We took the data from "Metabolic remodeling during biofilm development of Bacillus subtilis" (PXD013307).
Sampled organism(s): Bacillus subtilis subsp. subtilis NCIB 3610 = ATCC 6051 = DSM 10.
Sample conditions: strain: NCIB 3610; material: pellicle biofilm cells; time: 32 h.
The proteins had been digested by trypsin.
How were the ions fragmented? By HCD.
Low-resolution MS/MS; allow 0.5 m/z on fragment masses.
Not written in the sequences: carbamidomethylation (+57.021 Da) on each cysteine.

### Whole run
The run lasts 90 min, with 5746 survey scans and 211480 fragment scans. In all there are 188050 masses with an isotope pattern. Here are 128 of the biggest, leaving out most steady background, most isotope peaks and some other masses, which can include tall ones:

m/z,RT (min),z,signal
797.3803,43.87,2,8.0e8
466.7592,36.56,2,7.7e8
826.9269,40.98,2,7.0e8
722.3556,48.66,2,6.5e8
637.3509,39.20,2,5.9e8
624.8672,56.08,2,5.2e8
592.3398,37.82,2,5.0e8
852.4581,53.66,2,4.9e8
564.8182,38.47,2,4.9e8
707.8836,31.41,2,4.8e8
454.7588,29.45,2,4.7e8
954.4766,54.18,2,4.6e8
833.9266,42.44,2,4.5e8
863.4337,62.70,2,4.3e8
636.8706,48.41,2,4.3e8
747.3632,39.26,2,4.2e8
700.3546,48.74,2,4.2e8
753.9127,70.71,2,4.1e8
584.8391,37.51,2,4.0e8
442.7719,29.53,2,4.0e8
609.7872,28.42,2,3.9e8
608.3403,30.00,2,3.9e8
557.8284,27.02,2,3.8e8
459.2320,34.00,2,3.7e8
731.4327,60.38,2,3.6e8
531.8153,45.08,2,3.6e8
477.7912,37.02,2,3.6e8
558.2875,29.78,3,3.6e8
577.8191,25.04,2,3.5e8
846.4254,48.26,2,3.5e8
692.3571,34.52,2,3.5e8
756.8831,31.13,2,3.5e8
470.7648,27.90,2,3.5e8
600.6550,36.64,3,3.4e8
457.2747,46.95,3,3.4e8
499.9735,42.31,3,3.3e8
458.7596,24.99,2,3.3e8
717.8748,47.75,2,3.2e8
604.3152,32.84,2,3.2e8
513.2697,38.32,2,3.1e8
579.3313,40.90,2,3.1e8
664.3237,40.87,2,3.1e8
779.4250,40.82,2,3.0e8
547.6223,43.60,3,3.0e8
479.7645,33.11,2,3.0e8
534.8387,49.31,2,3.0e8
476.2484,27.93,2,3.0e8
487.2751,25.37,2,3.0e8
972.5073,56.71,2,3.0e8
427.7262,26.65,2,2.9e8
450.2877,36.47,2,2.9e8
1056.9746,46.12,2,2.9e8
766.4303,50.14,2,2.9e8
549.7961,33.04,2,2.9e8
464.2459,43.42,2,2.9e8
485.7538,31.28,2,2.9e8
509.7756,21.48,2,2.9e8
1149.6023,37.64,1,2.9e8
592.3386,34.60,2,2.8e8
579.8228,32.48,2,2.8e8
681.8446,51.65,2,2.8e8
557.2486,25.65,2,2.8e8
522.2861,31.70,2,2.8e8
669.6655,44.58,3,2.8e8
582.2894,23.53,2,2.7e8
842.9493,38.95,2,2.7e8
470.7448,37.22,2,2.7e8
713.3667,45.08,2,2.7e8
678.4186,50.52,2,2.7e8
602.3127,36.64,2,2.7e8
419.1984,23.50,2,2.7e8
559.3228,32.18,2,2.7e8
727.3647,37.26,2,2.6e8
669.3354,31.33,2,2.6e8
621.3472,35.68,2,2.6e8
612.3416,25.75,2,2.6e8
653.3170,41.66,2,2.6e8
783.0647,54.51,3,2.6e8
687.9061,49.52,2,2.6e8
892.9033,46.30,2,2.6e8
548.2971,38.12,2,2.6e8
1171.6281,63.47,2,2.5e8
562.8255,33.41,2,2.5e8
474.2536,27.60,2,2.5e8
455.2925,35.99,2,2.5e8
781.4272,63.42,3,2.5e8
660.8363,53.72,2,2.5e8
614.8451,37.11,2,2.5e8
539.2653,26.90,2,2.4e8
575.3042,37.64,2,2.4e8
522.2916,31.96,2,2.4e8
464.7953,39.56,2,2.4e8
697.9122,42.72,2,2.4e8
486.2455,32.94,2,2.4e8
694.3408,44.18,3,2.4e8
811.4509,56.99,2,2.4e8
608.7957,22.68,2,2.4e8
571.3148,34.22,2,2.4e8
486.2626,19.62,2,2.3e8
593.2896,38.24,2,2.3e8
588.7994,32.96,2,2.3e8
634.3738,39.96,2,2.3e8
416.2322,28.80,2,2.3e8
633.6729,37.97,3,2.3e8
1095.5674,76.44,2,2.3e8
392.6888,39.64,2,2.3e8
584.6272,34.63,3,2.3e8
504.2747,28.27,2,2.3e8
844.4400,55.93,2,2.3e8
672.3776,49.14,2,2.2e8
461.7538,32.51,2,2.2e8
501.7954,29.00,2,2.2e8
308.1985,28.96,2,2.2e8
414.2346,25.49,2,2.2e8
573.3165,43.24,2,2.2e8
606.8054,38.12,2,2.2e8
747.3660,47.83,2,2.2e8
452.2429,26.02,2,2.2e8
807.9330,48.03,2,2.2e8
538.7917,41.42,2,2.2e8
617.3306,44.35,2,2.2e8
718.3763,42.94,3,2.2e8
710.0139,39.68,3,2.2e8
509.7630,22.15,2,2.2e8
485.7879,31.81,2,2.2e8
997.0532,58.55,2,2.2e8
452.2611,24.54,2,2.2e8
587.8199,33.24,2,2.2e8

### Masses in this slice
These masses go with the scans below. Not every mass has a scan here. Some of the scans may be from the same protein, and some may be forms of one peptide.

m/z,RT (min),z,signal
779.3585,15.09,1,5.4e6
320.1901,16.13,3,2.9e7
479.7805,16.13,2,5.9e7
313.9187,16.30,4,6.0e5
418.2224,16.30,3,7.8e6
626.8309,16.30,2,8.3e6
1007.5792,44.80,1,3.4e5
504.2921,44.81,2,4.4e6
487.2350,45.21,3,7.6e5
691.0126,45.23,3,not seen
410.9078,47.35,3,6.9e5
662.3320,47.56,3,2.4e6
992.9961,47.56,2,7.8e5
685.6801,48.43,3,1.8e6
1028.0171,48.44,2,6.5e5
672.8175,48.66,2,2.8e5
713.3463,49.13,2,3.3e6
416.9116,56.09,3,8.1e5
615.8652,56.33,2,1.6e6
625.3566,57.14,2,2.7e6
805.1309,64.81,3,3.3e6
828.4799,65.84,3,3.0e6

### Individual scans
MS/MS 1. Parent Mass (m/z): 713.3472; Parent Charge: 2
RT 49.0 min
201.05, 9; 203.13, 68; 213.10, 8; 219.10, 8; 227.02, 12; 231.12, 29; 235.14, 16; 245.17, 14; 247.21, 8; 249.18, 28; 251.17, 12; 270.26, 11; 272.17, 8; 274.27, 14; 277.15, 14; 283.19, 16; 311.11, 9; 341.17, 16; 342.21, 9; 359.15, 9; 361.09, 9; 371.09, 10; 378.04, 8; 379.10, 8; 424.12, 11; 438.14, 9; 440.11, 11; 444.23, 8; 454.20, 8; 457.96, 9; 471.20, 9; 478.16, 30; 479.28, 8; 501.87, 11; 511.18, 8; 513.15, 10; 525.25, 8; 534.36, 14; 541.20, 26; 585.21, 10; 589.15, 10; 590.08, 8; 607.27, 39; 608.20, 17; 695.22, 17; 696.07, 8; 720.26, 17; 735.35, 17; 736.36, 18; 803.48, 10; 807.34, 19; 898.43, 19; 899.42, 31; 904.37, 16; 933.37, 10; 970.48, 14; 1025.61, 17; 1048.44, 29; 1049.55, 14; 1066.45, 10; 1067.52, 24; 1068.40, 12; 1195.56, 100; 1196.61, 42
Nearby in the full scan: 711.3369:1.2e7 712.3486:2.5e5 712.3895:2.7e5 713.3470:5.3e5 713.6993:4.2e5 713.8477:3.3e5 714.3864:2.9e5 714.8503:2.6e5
First choice: VMFDGS[Dehydrated]SIEGFVR 65%; or VMFD[Dehydrated]GSSIEGFVR 20%
From: Glutamine synthetase (glnA, P12425)
Fragment ions under the best match: 1195.56: y11, 203.13: a2, 1196.61: y11+i, 607.27: y5, 478.16: y4, 1048.44: y10, 231.12: b2, 807.34: y7, 608.20: y5+i, 720.26: y6, 1049.55: y10+i, 274.27: y2, 933.37: y9, 479.28: y4+i, 213.10: b2-H2O, 525.25: y10²⁺, 378.04: b3

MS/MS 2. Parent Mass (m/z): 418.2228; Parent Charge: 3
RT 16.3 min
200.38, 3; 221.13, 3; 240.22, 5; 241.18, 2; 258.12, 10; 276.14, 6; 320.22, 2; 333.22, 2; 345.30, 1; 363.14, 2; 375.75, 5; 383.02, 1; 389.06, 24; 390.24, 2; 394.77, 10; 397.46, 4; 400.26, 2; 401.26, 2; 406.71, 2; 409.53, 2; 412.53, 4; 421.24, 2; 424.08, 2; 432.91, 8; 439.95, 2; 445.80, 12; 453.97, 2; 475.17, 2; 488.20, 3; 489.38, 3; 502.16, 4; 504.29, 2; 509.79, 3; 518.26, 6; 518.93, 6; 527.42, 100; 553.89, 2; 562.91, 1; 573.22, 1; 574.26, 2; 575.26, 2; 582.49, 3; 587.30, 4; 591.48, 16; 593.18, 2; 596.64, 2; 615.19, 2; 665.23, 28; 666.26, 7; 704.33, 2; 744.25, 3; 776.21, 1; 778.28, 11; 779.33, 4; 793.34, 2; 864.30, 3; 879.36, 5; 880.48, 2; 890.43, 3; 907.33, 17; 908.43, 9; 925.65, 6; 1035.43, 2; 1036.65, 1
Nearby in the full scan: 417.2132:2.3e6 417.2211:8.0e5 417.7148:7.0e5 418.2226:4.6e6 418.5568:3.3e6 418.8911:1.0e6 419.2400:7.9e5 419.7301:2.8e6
First choice: AKYTREDIEK 99%
From: Glutamine synthetase (glnA, P12425)
Fragment ions: 527.42: y8²⁺, 389.06: y3, 591.48: y9²⁺, 445.80: y7²⁺, 394.77: y9³⁺, 258.12: y2-H2O or y6-H2O³⁺, 432.91: b7²⁺, 276.14: y2, 864.30: b7, 890.43: y7, 504.29: y4, 390.24: y3+i

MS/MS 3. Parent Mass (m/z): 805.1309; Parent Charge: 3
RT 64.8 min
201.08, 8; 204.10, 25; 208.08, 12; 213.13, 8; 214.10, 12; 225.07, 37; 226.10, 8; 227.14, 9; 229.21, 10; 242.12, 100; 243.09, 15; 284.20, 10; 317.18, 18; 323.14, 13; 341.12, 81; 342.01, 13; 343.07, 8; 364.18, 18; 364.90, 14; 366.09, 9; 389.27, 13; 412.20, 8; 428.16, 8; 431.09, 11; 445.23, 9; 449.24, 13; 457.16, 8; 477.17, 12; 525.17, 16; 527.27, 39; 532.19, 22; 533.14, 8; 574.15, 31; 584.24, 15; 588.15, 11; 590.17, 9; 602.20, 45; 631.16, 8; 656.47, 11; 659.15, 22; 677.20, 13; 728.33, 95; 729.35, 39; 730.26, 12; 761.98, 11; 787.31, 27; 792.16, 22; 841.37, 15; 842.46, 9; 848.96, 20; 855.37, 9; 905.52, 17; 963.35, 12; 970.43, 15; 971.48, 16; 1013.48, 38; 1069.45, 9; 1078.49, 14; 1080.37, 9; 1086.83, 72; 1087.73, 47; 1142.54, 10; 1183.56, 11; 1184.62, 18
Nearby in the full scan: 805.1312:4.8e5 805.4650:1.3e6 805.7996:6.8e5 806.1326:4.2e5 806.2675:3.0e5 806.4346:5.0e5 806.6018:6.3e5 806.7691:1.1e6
First choice: LQFTDILGTIKNVEIPVSQLGK 99%
From: Glutamine synthetase (glnA, P12425)
Fragment ions: 242.12: b2, 728.33: y7, 1086.83: y20²⁺, 729.35: y7+i, 1013.48: y19²⁺, 225.07: b2-NH3, 204.10: y2, 792.16: y15²⁺, 532.19: y5, 848.96: y16²⁺, 317.18: y3, 905.52: y17²⁺, 971.48: b9-H2O, 970.43: y9, 841.37: y8, 364.90: y7²⁺, 389.27: b3, 214.10: a2, 1183.56: y11, 656.47: y12²⁺, 445.23: y4, 1069.45: y10, 842.46: y8+i, 428.16: y4-NH3, 533.14: y5+i

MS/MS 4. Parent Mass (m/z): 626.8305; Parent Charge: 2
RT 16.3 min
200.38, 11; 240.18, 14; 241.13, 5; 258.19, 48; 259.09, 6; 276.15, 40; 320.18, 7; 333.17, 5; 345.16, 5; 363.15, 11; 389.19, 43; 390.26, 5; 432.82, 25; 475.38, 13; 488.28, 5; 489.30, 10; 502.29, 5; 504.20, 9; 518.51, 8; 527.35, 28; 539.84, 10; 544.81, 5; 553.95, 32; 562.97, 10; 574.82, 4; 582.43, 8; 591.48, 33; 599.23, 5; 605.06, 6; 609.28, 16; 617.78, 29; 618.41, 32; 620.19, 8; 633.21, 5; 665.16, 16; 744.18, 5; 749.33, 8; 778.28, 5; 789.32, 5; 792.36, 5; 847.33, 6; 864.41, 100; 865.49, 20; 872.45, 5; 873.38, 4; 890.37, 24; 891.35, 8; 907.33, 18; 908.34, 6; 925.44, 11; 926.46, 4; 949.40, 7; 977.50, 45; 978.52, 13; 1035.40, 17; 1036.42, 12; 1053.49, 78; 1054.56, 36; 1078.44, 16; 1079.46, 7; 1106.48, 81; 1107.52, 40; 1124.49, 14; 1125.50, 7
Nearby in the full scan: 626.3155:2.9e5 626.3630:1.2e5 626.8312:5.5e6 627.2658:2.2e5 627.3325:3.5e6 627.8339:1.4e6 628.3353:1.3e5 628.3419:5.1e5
Same neutral mass as scan 2, at another charge and at about the same time. Recurring here: that scan's b7, b7²⁺, y2, y3, y4, y7, y8²⁺ and y9²⁺.
First choice: AKYTREDIEK 99%
From: Glutamine synthetase (glnA, P12425)
Fragment ions: 864.41: b7, 1106.48: b9, 1053.49: y8, 977.50: b8, 389.19: y3, 1107.52: b9+i, 276.15: y2, 1054.56: y8+i, 591.48: y9²⁺, 553.95: b9²⁺, 617.78: p-H2O²⁺, 527.35: y8²⁺, 432.82: b7²⁺, 890.37: y7, 865.49: b7+i, 1035.40: y8-H2O, 978.52: b8+i, 363.15: b3, 489.30: b8²⁺, 504.20: y4, 749.33: b6, 891.35: y7+i, 620.19: b5, 949.40: a8, 847.33: b7-NH3, 390.26: y3+i, 872.45: y7-H2O, 345.16: b3-H2O, 633.21: y5, 789.32: y6

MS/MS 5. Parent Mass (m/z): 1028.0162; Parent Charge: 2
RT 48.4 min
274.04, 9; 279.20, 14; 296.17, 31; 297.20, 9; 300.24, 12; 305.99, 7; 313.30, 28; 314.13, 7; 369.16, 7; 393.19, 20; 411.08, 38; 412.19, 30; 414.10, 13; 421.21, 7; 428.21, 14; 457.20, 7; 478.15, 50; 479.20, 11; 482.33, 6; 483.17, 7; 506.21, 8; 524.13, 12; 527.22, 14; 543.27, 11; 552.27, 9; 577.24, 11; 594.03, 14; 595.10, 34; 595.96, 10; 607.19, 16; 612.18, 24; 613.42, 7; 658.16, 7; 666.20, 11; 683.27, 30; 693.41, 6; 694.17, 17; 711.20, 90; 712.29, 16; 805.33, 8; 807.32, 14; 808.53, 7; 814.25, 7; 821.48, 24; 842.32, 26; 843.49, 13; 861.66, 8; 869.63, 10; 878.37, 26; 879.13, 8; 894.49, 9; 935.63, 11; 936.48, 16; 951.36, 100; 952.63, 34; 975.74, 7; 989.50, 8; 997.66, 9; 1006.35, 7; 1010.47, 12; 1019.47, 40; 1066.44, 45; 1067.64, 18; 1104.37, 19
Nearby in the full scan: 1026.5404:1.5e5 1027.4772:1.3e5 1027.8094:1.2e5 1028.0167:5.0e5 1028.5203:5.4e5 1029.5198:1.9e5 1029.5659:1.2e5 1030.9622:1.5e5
First choice: ALDNK[Butyryl]VMFDGSSIEGFVR 90%
From: Glutamine synthetase (glnA, P12425)
Fragment ions: 951.36: y9, 711.20: b6, 478.15: y4, 1066.44: y10, 595.10: b5-NH3, 683.27: a6, 878.37: y15²⁺, 842.32: b7, 612.18: b5, 821.48: y14²⁺, 1104.37: b9, 694.17: b6-NH3, 712.29: b6+i, 607.19: y5, 807.32: y7, 414.10: b4, 843.49: b7+i, 479.20: y4+i, 595.96: b5-NH3+i, 894.49: y8, 274.04: y2, 989.50: b8, 814.25: a7, 421.21: y3, 693.41: b6-H2O

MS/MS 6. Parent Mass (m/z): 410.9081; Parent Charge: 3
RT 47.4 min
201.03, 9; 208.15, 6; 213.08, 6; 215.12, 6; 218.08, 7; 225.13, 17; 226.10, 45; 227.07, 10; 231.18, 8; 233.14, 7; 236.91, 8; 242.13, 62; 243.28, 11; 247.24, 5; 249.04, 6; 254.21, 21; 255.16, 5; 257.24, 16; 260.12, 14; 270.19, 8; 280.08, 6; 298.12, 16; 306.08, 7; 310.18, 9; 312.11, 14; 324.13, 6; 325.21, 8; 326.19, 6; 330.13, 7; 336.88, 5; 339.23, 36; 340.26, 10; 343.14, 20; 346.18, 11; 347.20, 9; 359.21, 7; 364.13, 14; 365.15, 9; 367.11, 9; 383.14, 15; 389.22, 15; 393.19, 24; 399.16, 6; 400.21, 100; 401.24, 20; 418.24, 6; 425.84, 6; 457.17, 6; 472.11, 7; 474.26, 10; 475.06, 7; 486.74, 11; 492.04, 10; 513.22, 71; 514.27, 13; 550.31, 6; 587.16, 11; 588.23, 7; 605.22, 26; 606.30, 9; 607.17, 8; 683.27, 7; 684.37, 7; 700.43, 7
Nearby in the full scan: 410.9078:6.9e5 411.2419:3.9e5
Against scan 3, the neutral mass is about 1182.67 Da lighter. Recurring here: scan 3's b2 and b3. Moved by the same mass, divided by the ion's charge: scan 3's y16²⁺ to 257.24 (y5²⁺ here).
First choice: LQFTDILGT[Dehydrated]IK 90%
From: Glutamine synthetase (glnA, P12425)
Fragment ions: 400.21: y4, 513.22: y5, 242.13: b2, 605.22: b5, 401.24: y4+i, 343.14: y3, 257.24: y5²⁺, 389.22: b3, 383.14: y4-NH3, 260.12: y2, 514.27: y5+i, 606.30: b5+i

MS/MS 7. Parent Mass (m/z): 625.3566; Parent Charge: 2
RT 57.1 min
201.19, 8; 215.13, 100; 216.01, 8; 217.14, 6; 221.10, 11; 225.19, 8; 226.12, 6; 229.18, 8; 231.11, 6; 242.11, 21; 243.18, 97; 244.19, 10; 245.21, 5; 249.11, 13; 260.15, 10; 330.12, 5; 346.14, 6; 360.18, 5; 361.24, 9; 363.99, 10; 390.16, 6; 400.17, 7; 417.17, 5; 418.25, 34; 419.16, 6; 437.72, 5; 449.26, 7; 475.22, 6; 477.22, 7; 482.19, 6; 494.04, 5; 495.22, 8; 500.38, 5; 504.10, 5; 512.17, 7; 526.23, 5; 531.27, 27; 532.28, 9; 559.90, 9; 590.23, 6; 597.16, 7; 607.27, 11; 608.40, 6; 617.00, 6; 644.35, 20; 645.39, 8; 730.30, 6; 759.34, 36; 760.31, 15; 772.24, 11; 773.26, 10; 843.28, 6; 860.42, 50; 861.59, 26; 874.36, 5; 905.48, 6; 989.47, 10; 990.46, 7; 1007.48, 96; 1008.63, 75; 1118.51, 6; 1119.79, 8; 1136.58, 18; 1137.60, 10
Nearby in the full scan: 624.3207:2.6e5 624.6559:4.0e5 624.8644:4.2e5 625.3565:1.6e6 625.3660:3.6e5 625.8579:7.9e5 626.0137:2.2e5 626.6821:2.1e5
First choice: LQ[Deamidated]FTDILGTIK 95%
From: Glutamine synthetase (glnA, P12425)
Fragment ions: 215.13: a2, 243.18: b2, 1007.48: y9, 1008.63: y9+i, 860.42: y8, 759.34: y7, 418.25: y4, 531.27: y5, 861.59: y8+i, 242.11: y2-H2O, 644.35: y6, 1136.58: y10, 760.31: y7+i, 989.47: y9-H2O, 1137.60: y10+i, 260.15: y2, 559.90: y10-H2O²⁺, 361.24: y3, 532.28: y5+i, 495.22: y9-H2O²⁺, 225.19: b2-H2O, 645.39: y6+i, 400.17: y4-H2O, 390.16: b3, 419.16: y4+i, 1118.51: y10-H2O

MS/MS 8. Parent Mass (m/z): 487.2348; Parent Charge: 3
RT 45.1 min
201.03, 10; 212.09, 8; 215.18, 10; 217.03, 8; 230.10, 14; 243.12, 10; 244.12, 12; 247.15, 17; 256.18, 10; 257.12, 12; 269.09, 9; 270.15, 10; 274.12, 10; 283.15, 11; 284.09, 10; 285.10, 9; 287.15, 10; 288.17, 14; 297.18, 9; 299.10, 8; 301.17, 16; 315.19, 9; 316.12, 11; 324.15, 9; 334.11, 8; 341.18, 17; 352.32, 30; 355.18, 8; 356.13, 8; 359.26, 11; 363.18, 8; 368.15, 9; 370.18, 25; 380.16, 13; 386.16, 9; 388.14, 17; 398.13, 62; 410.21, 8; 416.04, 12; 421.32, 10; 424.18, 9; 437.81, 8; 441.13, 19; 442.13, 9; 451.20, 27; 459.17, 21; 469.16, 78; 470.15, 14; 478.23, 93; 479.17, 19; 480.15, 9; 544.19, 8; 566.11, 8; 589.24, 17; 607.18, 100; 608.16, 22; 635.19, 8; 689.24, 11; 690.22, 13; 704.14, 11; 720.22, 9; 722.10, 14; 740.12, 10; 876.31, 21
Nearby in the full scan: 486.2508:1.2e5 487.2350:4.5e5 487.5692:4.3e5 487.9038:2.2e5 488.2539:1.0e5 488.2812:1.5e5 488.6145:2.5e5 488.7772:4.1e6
Against scan 5, the neutral mass is about 595.34 Da lighter. Shared peaks include scan 5's y2, y3 and y4. Moved by the same mass: that scan's b7 to 247.15 (b2 here).
First choice: VM[Oxidation]FDGSSIEGFVR 99%
From: Glutamine synthetase (glnA, P12425)
Fragment ions: 607.18: y5 or y11²⁺, 478.23: y4, 479.17: y4+i, 247.15: b2, 274.12: y2, 740.12: b7, 421.32: y3, 256.18: y2-H2O, 566.11: b5, 635.19: b6-H2O

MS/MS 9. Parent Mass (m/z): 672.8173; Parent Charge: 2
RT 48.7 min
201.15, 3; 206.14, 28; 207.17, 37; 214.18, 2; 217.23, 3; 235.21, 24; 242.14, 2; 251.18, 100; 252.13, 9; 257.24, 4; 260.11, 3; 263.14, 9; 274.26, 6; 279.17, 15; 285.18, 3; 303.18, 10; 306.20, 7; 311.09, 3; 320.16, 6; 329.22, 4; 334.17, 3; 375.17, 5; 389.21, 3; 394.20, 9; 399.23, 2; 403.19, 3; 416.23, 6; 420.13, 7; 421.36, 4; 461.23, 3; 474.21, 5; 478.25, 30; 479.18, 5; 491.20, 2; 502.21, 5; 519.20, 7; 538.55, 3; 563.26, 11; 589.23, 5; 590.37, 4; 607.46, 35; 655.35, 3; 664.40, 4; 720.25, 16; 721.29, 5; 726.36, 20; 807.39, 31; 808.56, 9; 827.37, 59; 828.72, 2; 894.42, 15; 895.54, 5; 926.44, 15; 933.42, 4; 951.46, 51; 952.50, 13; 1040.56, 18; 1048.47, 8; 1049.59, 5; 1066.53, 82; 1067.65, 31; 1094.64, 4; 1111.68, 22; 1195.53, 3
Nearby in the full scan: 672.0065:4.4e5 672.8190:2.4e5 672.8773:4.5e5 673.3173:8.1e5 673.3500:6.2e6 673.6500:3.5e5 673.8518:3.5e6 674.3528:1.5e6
Relative to scan 5, this peptide measures about 710.40 Da lighter. The peaks in common include that scan's y2, y4, y7, y8, y9 and y10. Moved by the same mass: scan 5's b8 to 279.17 (b2 here), b9 to 394.20 (b3 here).
First choice: MFDGSSIEGFVR 99%
From: Glutamine synthetase (glnA, P12425)
Fragment ions: 251.18: a2, 1066.53: y10, 951.46: y9, 607.46: y11²⁺ or y5, 807.39: y7, 1067.65: y10+i, 478.25: y4, 720.25: b7-H2O or y6, 894.42: y8, 279.17: b2, 952.50: y9+i, 808.56: y7+i, 394.20: b3, 1048.47: y10-H2O, 274.26: y2, 1049.59: y10-H2O+i, 589.23: y5-H2O, 479.18: y4+i, 895.54: y8+i, 933.42: y9-H2O, 403.19: y3-H2O, 461.23: y4-NH3, 1195.53: y11-H2O

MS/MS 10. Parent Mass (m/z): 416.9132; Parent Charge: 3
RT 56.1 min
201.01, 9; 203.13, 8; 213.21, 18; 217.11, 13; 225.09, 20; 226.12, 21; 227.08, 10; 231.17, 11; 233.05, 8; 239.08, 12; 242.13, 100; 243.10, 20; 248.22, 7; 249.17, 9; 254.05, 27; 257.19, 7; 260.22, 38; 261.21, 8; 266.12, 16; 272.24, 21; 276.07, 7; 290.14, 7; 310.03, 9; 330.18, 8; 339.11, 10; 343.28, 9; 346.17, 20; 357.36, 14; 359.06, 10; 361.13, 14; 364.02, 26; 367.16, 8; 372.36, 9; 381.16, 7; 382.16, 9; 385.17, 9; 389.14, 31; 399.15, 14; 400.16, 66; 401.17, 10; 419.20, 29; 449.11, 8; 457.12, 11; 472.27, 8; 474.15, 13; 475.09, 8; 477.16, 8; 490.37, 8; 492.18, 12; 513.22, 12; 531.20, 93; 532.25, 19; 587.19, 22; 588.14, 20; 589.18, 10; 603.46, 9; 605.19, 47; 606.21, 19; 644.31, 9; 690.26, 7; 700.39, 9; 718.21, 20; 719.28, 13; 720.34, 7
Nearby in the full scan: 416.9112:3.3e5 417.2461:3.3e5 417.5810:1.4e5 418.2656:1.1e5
Compared with scan 7, the neutral mass is about 0.98 Da lighter. The peaks in common include scan 7's y2, y3, y5 and y6.
First choice: LQFTDILGTIK 99%
From: Glutamine synthetase (glnA, P12425)
Fragment ions: 242.13: b2 or y2-H2O, 531.20: y5, 605.19: b5, 260.22: y2, 389.14: b3, 718.21: b6, 532.25: y5+i, 606.21: b5+i, 266.12: y5²⁺, 361.13: y3, 644.31: y6, 472.27: b4-H2O, 257.19: y5-H2O²⁺

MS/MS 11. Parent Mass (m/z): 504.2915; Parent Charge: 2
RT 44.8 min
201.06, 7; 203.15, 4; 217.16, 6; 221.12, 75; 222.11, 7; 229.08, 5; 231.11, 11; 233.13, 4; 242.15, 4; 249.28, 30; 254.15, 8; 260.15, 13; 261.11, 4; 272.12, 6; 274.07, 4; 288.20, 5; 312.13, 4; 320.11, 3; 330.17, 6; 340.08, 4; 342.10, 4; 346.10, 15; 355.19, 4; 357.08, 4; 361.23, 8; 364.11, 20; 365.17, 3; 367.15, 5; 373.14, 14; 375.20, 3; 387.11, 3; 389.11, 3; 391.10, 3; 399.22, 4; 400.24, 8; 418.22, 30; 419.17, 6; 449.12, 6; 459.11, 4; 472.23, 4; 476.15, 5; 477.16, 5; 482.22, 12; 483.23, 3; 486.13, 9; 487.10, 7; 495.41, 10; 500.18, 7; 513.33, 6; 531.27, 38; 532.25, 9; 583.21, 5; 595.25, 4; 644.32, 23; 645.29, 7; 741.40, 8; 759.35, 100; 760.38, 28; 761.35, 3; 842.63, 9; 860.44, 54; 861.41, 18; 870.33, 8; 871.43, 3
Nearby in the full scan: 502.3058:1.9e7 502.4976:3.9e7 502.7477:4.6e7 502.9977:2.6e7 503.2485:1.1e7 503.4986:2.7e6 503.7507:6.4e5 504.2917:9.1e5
Against scan 10, the neutral mass is about 241.15 Da lighter. The peaks in common include scan 10's y2, y3, y5 and y6. Shifted by that mass: scan 10's b5 to 364.11 (b3 here), b6 to 477.16 (b4 here).
First choice: FTDILGTIK 99%
From: Glutamine synthetase (glnA, P12425)
Fragment ions: 759.35: y7, 221.12: a2, 860.44: y8, 531.27: y5, 418.22: y4, 760.38: y7+i, 644.32: y6, 364.11: b3, 346.10: b3-H2O, 260.15: y2, 231.11: b2-H2O, 495.41: p-H2O²⁺, 532.25: y5+i, 361.23: y3, 400.24: y4-H2O, 741.40: y7-H2O, 645.29: y6+i, 513.33: y5-H2O, 419.17: y4+i, 477.16: b4, 242.15: y2-H2O, 459.11: b4-H2O, 365.17: b3+i

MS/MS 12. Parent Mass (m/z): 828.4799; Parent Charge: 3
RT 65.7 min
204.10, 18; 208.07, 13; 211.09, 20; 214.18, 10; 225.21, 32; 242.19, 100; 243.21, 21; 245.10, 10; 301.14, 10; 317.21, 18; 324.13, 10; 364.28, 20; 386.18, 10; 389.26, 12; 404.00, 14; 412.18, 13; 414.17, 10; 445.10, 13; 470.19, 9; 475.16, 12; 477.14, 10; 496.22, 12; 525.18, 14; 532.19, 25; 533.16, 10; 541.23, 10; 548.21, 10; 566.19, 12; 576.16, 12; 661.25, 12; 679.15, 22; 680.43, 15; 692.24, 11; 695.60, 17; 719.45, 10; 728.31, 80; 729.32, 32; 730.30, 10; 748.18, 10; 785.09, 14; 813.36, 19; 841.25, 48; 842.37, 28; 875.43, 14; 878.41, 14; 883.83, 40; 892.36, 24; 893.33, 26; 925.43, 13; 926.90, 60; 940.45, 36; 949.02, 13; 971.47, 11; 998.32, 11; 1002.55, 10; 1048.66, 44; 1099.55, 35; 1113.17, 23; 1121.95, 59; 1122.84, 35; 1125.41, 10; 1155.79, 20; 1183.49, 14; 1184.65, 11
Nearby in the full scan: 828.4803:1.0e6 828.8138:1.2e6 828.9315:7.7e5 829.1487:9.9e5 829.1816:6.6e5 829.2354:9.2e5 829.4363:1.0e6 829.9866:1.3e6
Compared with scan 3, the neutral mass is about 70.05 Da heavier. Recurring here: scan 3's b3, y2, y3, y4, y5, y7, y8 and y11. Moved by the same mass, divided by the ion's charge: scan 3's y16²⁺ to 883.83, y17²⁺ to 940.45, y20²⁺ to 1121.95.
First choice: LQFTDILGTIK[Butyryl]NVEIPVSQLGK 70%
From: Glutamine synthetase (glnA, P12425), if the peptide is right
Fragment ions: 242.19: b2, 728.31: y7, 926.90: b16²⁺, 1121.95: y20²⁺, 841.25: y8, 883.83: y16²⁺, 940.45: y17²⁺, 729.32: y7+i, 842.37: y8+i, 532.19: y5, 317.21: y3, 204.10: y2, 1183.49: y11, 878.41: b15²⁺, 445.10: y4, 389.26: b3, 1184.65: y11+i, 971.47: b9-H2O, 214.18: a2, 748.18: y13²⁺ or y20³⁺, 533.16: y5+i

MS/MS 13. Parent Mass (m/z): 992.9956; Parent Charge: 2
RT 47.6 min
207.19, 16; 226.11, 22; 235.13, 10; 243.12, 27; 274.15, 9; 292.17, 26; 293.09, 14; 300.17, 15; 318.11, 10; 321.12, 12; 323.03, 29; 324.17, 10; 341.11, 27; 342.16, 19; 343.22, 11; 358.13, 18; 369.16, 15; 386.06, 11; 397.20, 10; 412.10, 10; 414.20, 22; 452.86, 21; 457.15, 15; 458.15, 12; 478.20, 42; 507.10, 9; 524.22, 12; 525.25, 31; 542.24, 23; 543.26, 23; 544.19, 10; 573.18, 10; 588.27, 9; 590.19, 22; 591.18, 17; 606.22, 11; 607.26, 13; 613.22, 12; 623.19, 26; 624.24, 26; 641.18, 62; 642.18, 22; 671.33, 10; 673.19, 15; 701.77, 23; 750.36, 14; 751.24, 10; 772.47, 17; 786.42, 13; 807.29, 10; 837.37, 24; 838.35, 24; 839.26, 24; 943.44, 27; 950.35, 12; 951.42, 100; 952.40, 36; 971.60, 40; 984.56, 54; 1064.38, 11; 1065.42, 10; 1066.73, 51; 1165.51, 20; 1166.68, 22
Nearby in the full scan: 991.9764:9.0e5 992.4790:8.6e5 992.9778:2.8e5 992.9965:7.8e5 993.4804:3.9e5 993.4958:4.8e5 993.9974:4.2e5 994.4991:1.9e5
Compared with scan 5, this peptide measures about 70.04 Da lighter. The peaks in common include scan 5's b4, y2, y4, y5, y7 and y9. Moved by the same mass, divided by the ion's charge: that scan's b5 to 542.24, b6 to 641.18, b7 to 772.47, y14²⁺ to 786.42.
First choice: ALDNKVMFDGSSIEGFVR 99%
From: Glutamine synthetase (glnA, P12425)
Fragment ions: 951.42: y9, 641.18: b6, 478.20: y4, 952.40: y9+i, 525.25: b5-NH3, 542.24: b5, 642.18: b6+i, 414.20: b4, 772.47: b7, 300.17: b3, 786.42: y14²⁺, 607.26: y5, 613.22: a6, 524.22: b5-H2O, 386.06: a4, 397.20: b4-NH3, 807.29: y7, 274.15: y2

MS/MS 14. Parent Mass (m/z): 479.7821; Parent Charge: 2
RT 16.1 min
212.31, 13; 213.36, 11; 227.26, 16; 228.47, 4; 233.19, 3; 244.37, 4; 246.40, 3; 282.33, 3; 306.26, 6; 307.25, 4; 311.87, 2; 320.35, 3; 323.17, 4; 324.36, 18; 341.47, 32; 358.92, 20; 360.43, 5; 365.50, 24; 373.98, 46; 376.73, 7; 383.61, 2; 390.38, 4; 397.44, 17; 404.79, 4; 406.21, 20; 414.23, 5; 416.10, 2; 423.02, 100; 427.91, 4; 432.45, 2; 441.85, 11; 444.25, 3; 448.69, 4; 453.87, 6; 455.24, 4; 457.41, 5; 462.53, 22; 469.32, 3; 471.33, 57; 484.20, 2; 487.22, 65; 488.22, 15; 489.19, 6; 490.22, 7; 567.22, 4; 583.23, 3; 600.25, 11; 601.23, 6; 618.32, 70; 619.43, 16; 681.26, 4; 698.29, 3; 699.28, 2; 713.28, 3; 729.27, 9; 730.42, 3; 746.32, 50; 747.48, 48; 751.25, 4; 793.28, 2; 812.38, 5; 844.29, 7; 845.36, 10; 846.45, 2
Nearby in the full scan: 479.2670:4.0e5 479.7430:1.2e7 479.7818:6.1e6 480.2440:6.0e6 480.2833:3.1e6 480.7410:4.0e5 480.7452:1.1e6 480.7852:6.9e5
First choice: LVKEENVK 99%
From: Glutamine synthetase (glnA, P12425)
Fragment ions: 618.32: y5, 746.32: y6, 373.98: y6²⁺, 341.47: b3, 324.36: b3-NH3, 619.43: y5+i, 600.25: y5-H2O, 845.36: y7, 360.43: y3, 812.38: b7, 323.17: b3-H2O, 713.28: b6, 846.45: y7+i

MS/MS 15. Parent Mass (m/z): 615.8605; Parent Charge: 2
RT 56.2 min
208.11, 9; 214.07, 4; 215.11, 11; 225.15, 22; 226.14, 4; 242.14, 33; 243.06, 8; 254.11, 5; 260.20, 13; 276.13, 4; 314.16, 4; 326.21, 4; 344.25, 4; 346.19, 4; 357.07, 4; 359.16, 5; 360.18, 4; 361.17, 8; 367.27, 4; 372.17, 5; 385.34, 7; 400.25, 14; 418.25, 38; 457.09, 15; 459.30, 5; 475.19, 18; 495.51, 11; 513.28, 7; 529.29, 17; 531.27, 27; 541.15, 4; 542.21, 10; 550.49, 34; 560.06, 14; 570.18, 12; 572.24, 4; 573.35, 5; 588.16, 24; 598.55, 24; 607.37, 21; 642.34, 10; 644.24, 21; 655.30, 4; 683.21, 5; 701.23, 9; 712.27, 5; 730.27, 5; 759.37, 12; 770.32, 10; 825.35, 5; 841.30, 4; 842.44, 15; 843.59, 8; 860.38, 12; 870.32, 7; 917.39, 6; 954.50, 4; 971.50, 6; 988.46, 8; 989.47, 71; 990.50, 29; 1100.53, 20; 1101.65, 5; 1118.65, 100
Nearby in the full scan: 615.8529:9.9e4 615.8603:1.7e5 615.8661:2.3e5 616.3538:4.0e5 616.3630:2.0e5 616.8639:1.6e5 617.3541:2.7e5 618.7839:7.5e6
Relative to scan 10, the neutral mass is about 18.01 Da lighter. The peaks in common include scan 10's y2, y5 and y6.
First choice: LQFT[Dehydrated]DILGTIK 85%
From: Glutamine synthetase (glnA, P12425)
Fragment ions: 989.47: y9, 418.25: y4, 550.49: y10-H2O²⁺, 242.14: b2 or y2-H2O, 990.50: y9+i, 531.27: y5, 225.15: b2-NH3, 644.24: y6, 1100.53: y10-NH3, 842.44: y8, 400.25: y4-H2O, 260.20: y2, 759.37: y7, 570.18: b5-NH3, 495.51: y9²⁺, 843.59: y8+i, 361.17: y3 or a3, 513.28: y5-H2O, 870.32: b8, 1101.65: y10-NH3+i, 683.21: b6-NH3, 825.35: y8-NH3, 372.17: b3-NH3, 344.25: y3-NH3, 214.07: a2, 954.50: b9-NH3

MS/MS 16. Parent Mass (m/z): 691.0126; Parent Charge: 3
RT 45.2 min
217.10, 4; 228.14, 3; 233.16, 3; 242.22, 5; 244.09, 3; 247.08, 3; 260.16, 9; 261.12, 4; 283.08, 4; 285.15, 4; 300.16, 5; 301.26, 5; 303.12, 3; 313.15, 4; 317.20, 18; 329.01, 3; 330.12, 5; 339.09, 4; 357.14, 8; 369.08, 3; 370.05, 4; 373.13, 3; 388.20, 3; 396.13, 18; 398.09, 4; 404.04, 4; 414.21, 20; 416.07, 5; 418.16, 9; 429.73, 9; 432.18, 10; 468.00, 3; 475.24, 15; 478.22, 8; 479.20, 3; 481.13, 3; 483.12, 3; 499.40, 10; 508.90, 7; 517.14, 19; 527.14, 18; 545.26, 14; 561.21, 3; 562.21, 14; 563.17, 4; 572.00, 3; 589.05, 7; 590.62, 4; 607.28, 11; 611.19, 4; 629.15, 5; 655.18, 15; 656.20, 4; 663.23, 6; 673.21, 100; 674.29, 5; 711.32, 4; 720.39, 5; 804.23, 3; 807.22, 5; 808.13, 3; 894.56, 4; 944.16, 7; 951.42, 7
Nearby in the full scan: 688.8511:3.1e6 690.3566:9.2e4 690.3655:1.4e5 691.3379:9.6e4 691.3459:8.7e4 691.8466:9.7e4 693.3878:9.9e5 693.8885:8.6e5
Relative to scan 5, this peptide measures about 16.00 Da heavier. The peaks in common include that scan's b4, b6, y4, y5, y8 and y9.
First choice: ALDNK[Butyryl]VM[Oxidation]FDGSSIEGFVR 75%
From: Glutamine synthetase (glnA, P12425), if the peptide is right
Fragment ions: 414.21: b4, 396.13: b4-H2O, 607.28: y5, 429.73: b7²⁺, 478.22: y4, 951.42: y9, 720.39: y6, 300.16: b3, 894.56: y8, 711.32: b6, 479.20: y4+i

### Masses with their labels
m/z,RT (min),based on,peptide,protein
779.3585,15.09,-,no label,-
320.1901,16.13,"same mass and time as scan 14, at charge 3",LVKEENVK,glnA
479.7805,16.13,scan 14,LVKEENVK,glnA
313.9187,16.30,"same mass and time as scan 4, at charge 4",AKYTREDIEK,glnA
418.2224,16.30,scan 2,AKYTREDIEK,glnA
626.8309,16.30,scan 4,AKYTREDIEK,glnA
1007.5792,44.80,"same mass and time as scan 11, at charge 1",FTDILGTIK,glnA
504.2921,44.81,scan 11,FTDILGTIK,glnA
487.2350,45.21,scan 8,VM[Oxidation]FDGSSIEGFVR,glnA
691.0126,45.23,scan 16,ALDNK[Butyryl]VM[Oxidation]FDGSSIEGFVR (uncertain),"glnA, if the peptide is right"
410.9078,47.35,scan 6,LQFTDILGT[Dehydrated]IK,glnA
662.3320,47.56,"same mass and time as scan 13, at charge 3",ALDNKVMFDGSSIEGFVR,glnA
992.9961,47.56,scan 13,ALDNKVMFDGSSIEGFVR,glnA
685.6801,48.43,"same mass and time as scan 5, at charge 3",ALDNK[Butyryl]VMFDGSSIEGFVR,glnA
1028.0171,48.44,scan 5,ALDNK[Butyryl]VMFDGSSIEGFVR,glnA
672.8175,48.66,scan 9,MFDGSSIEGFVR,glnA
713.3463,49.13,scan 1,VMFDGS[Dehydrated]SIEGFVR (site uncertain),glnA
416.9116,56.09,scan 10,LQFTDILGTIK,glnA
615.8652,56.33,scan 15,LQFT[Dehydrated]DILGTIK,glnA
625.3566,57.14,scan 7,LQ[Deamidated]FTDILGTIK,glnA
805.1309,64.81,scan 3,LQFTDILGTIKNVEIPVSQLGK,glnA
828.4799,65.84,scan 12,LQFTDILGTIK[Butyryl]NVEIPVSQLGK (uncertain),"glnA, if the peptide is right"

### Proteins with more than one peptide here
- Scans 1, 2, 3, 4, 5, 6, 7, 8, 9, 10, 11, 13, 14 and 15: 8 peptides of Glutamine synthetase (glnA, P12425). These scans cover residues 2-19 and 23-62 of its 444 residues. Scans 12 and 16 may belong here too.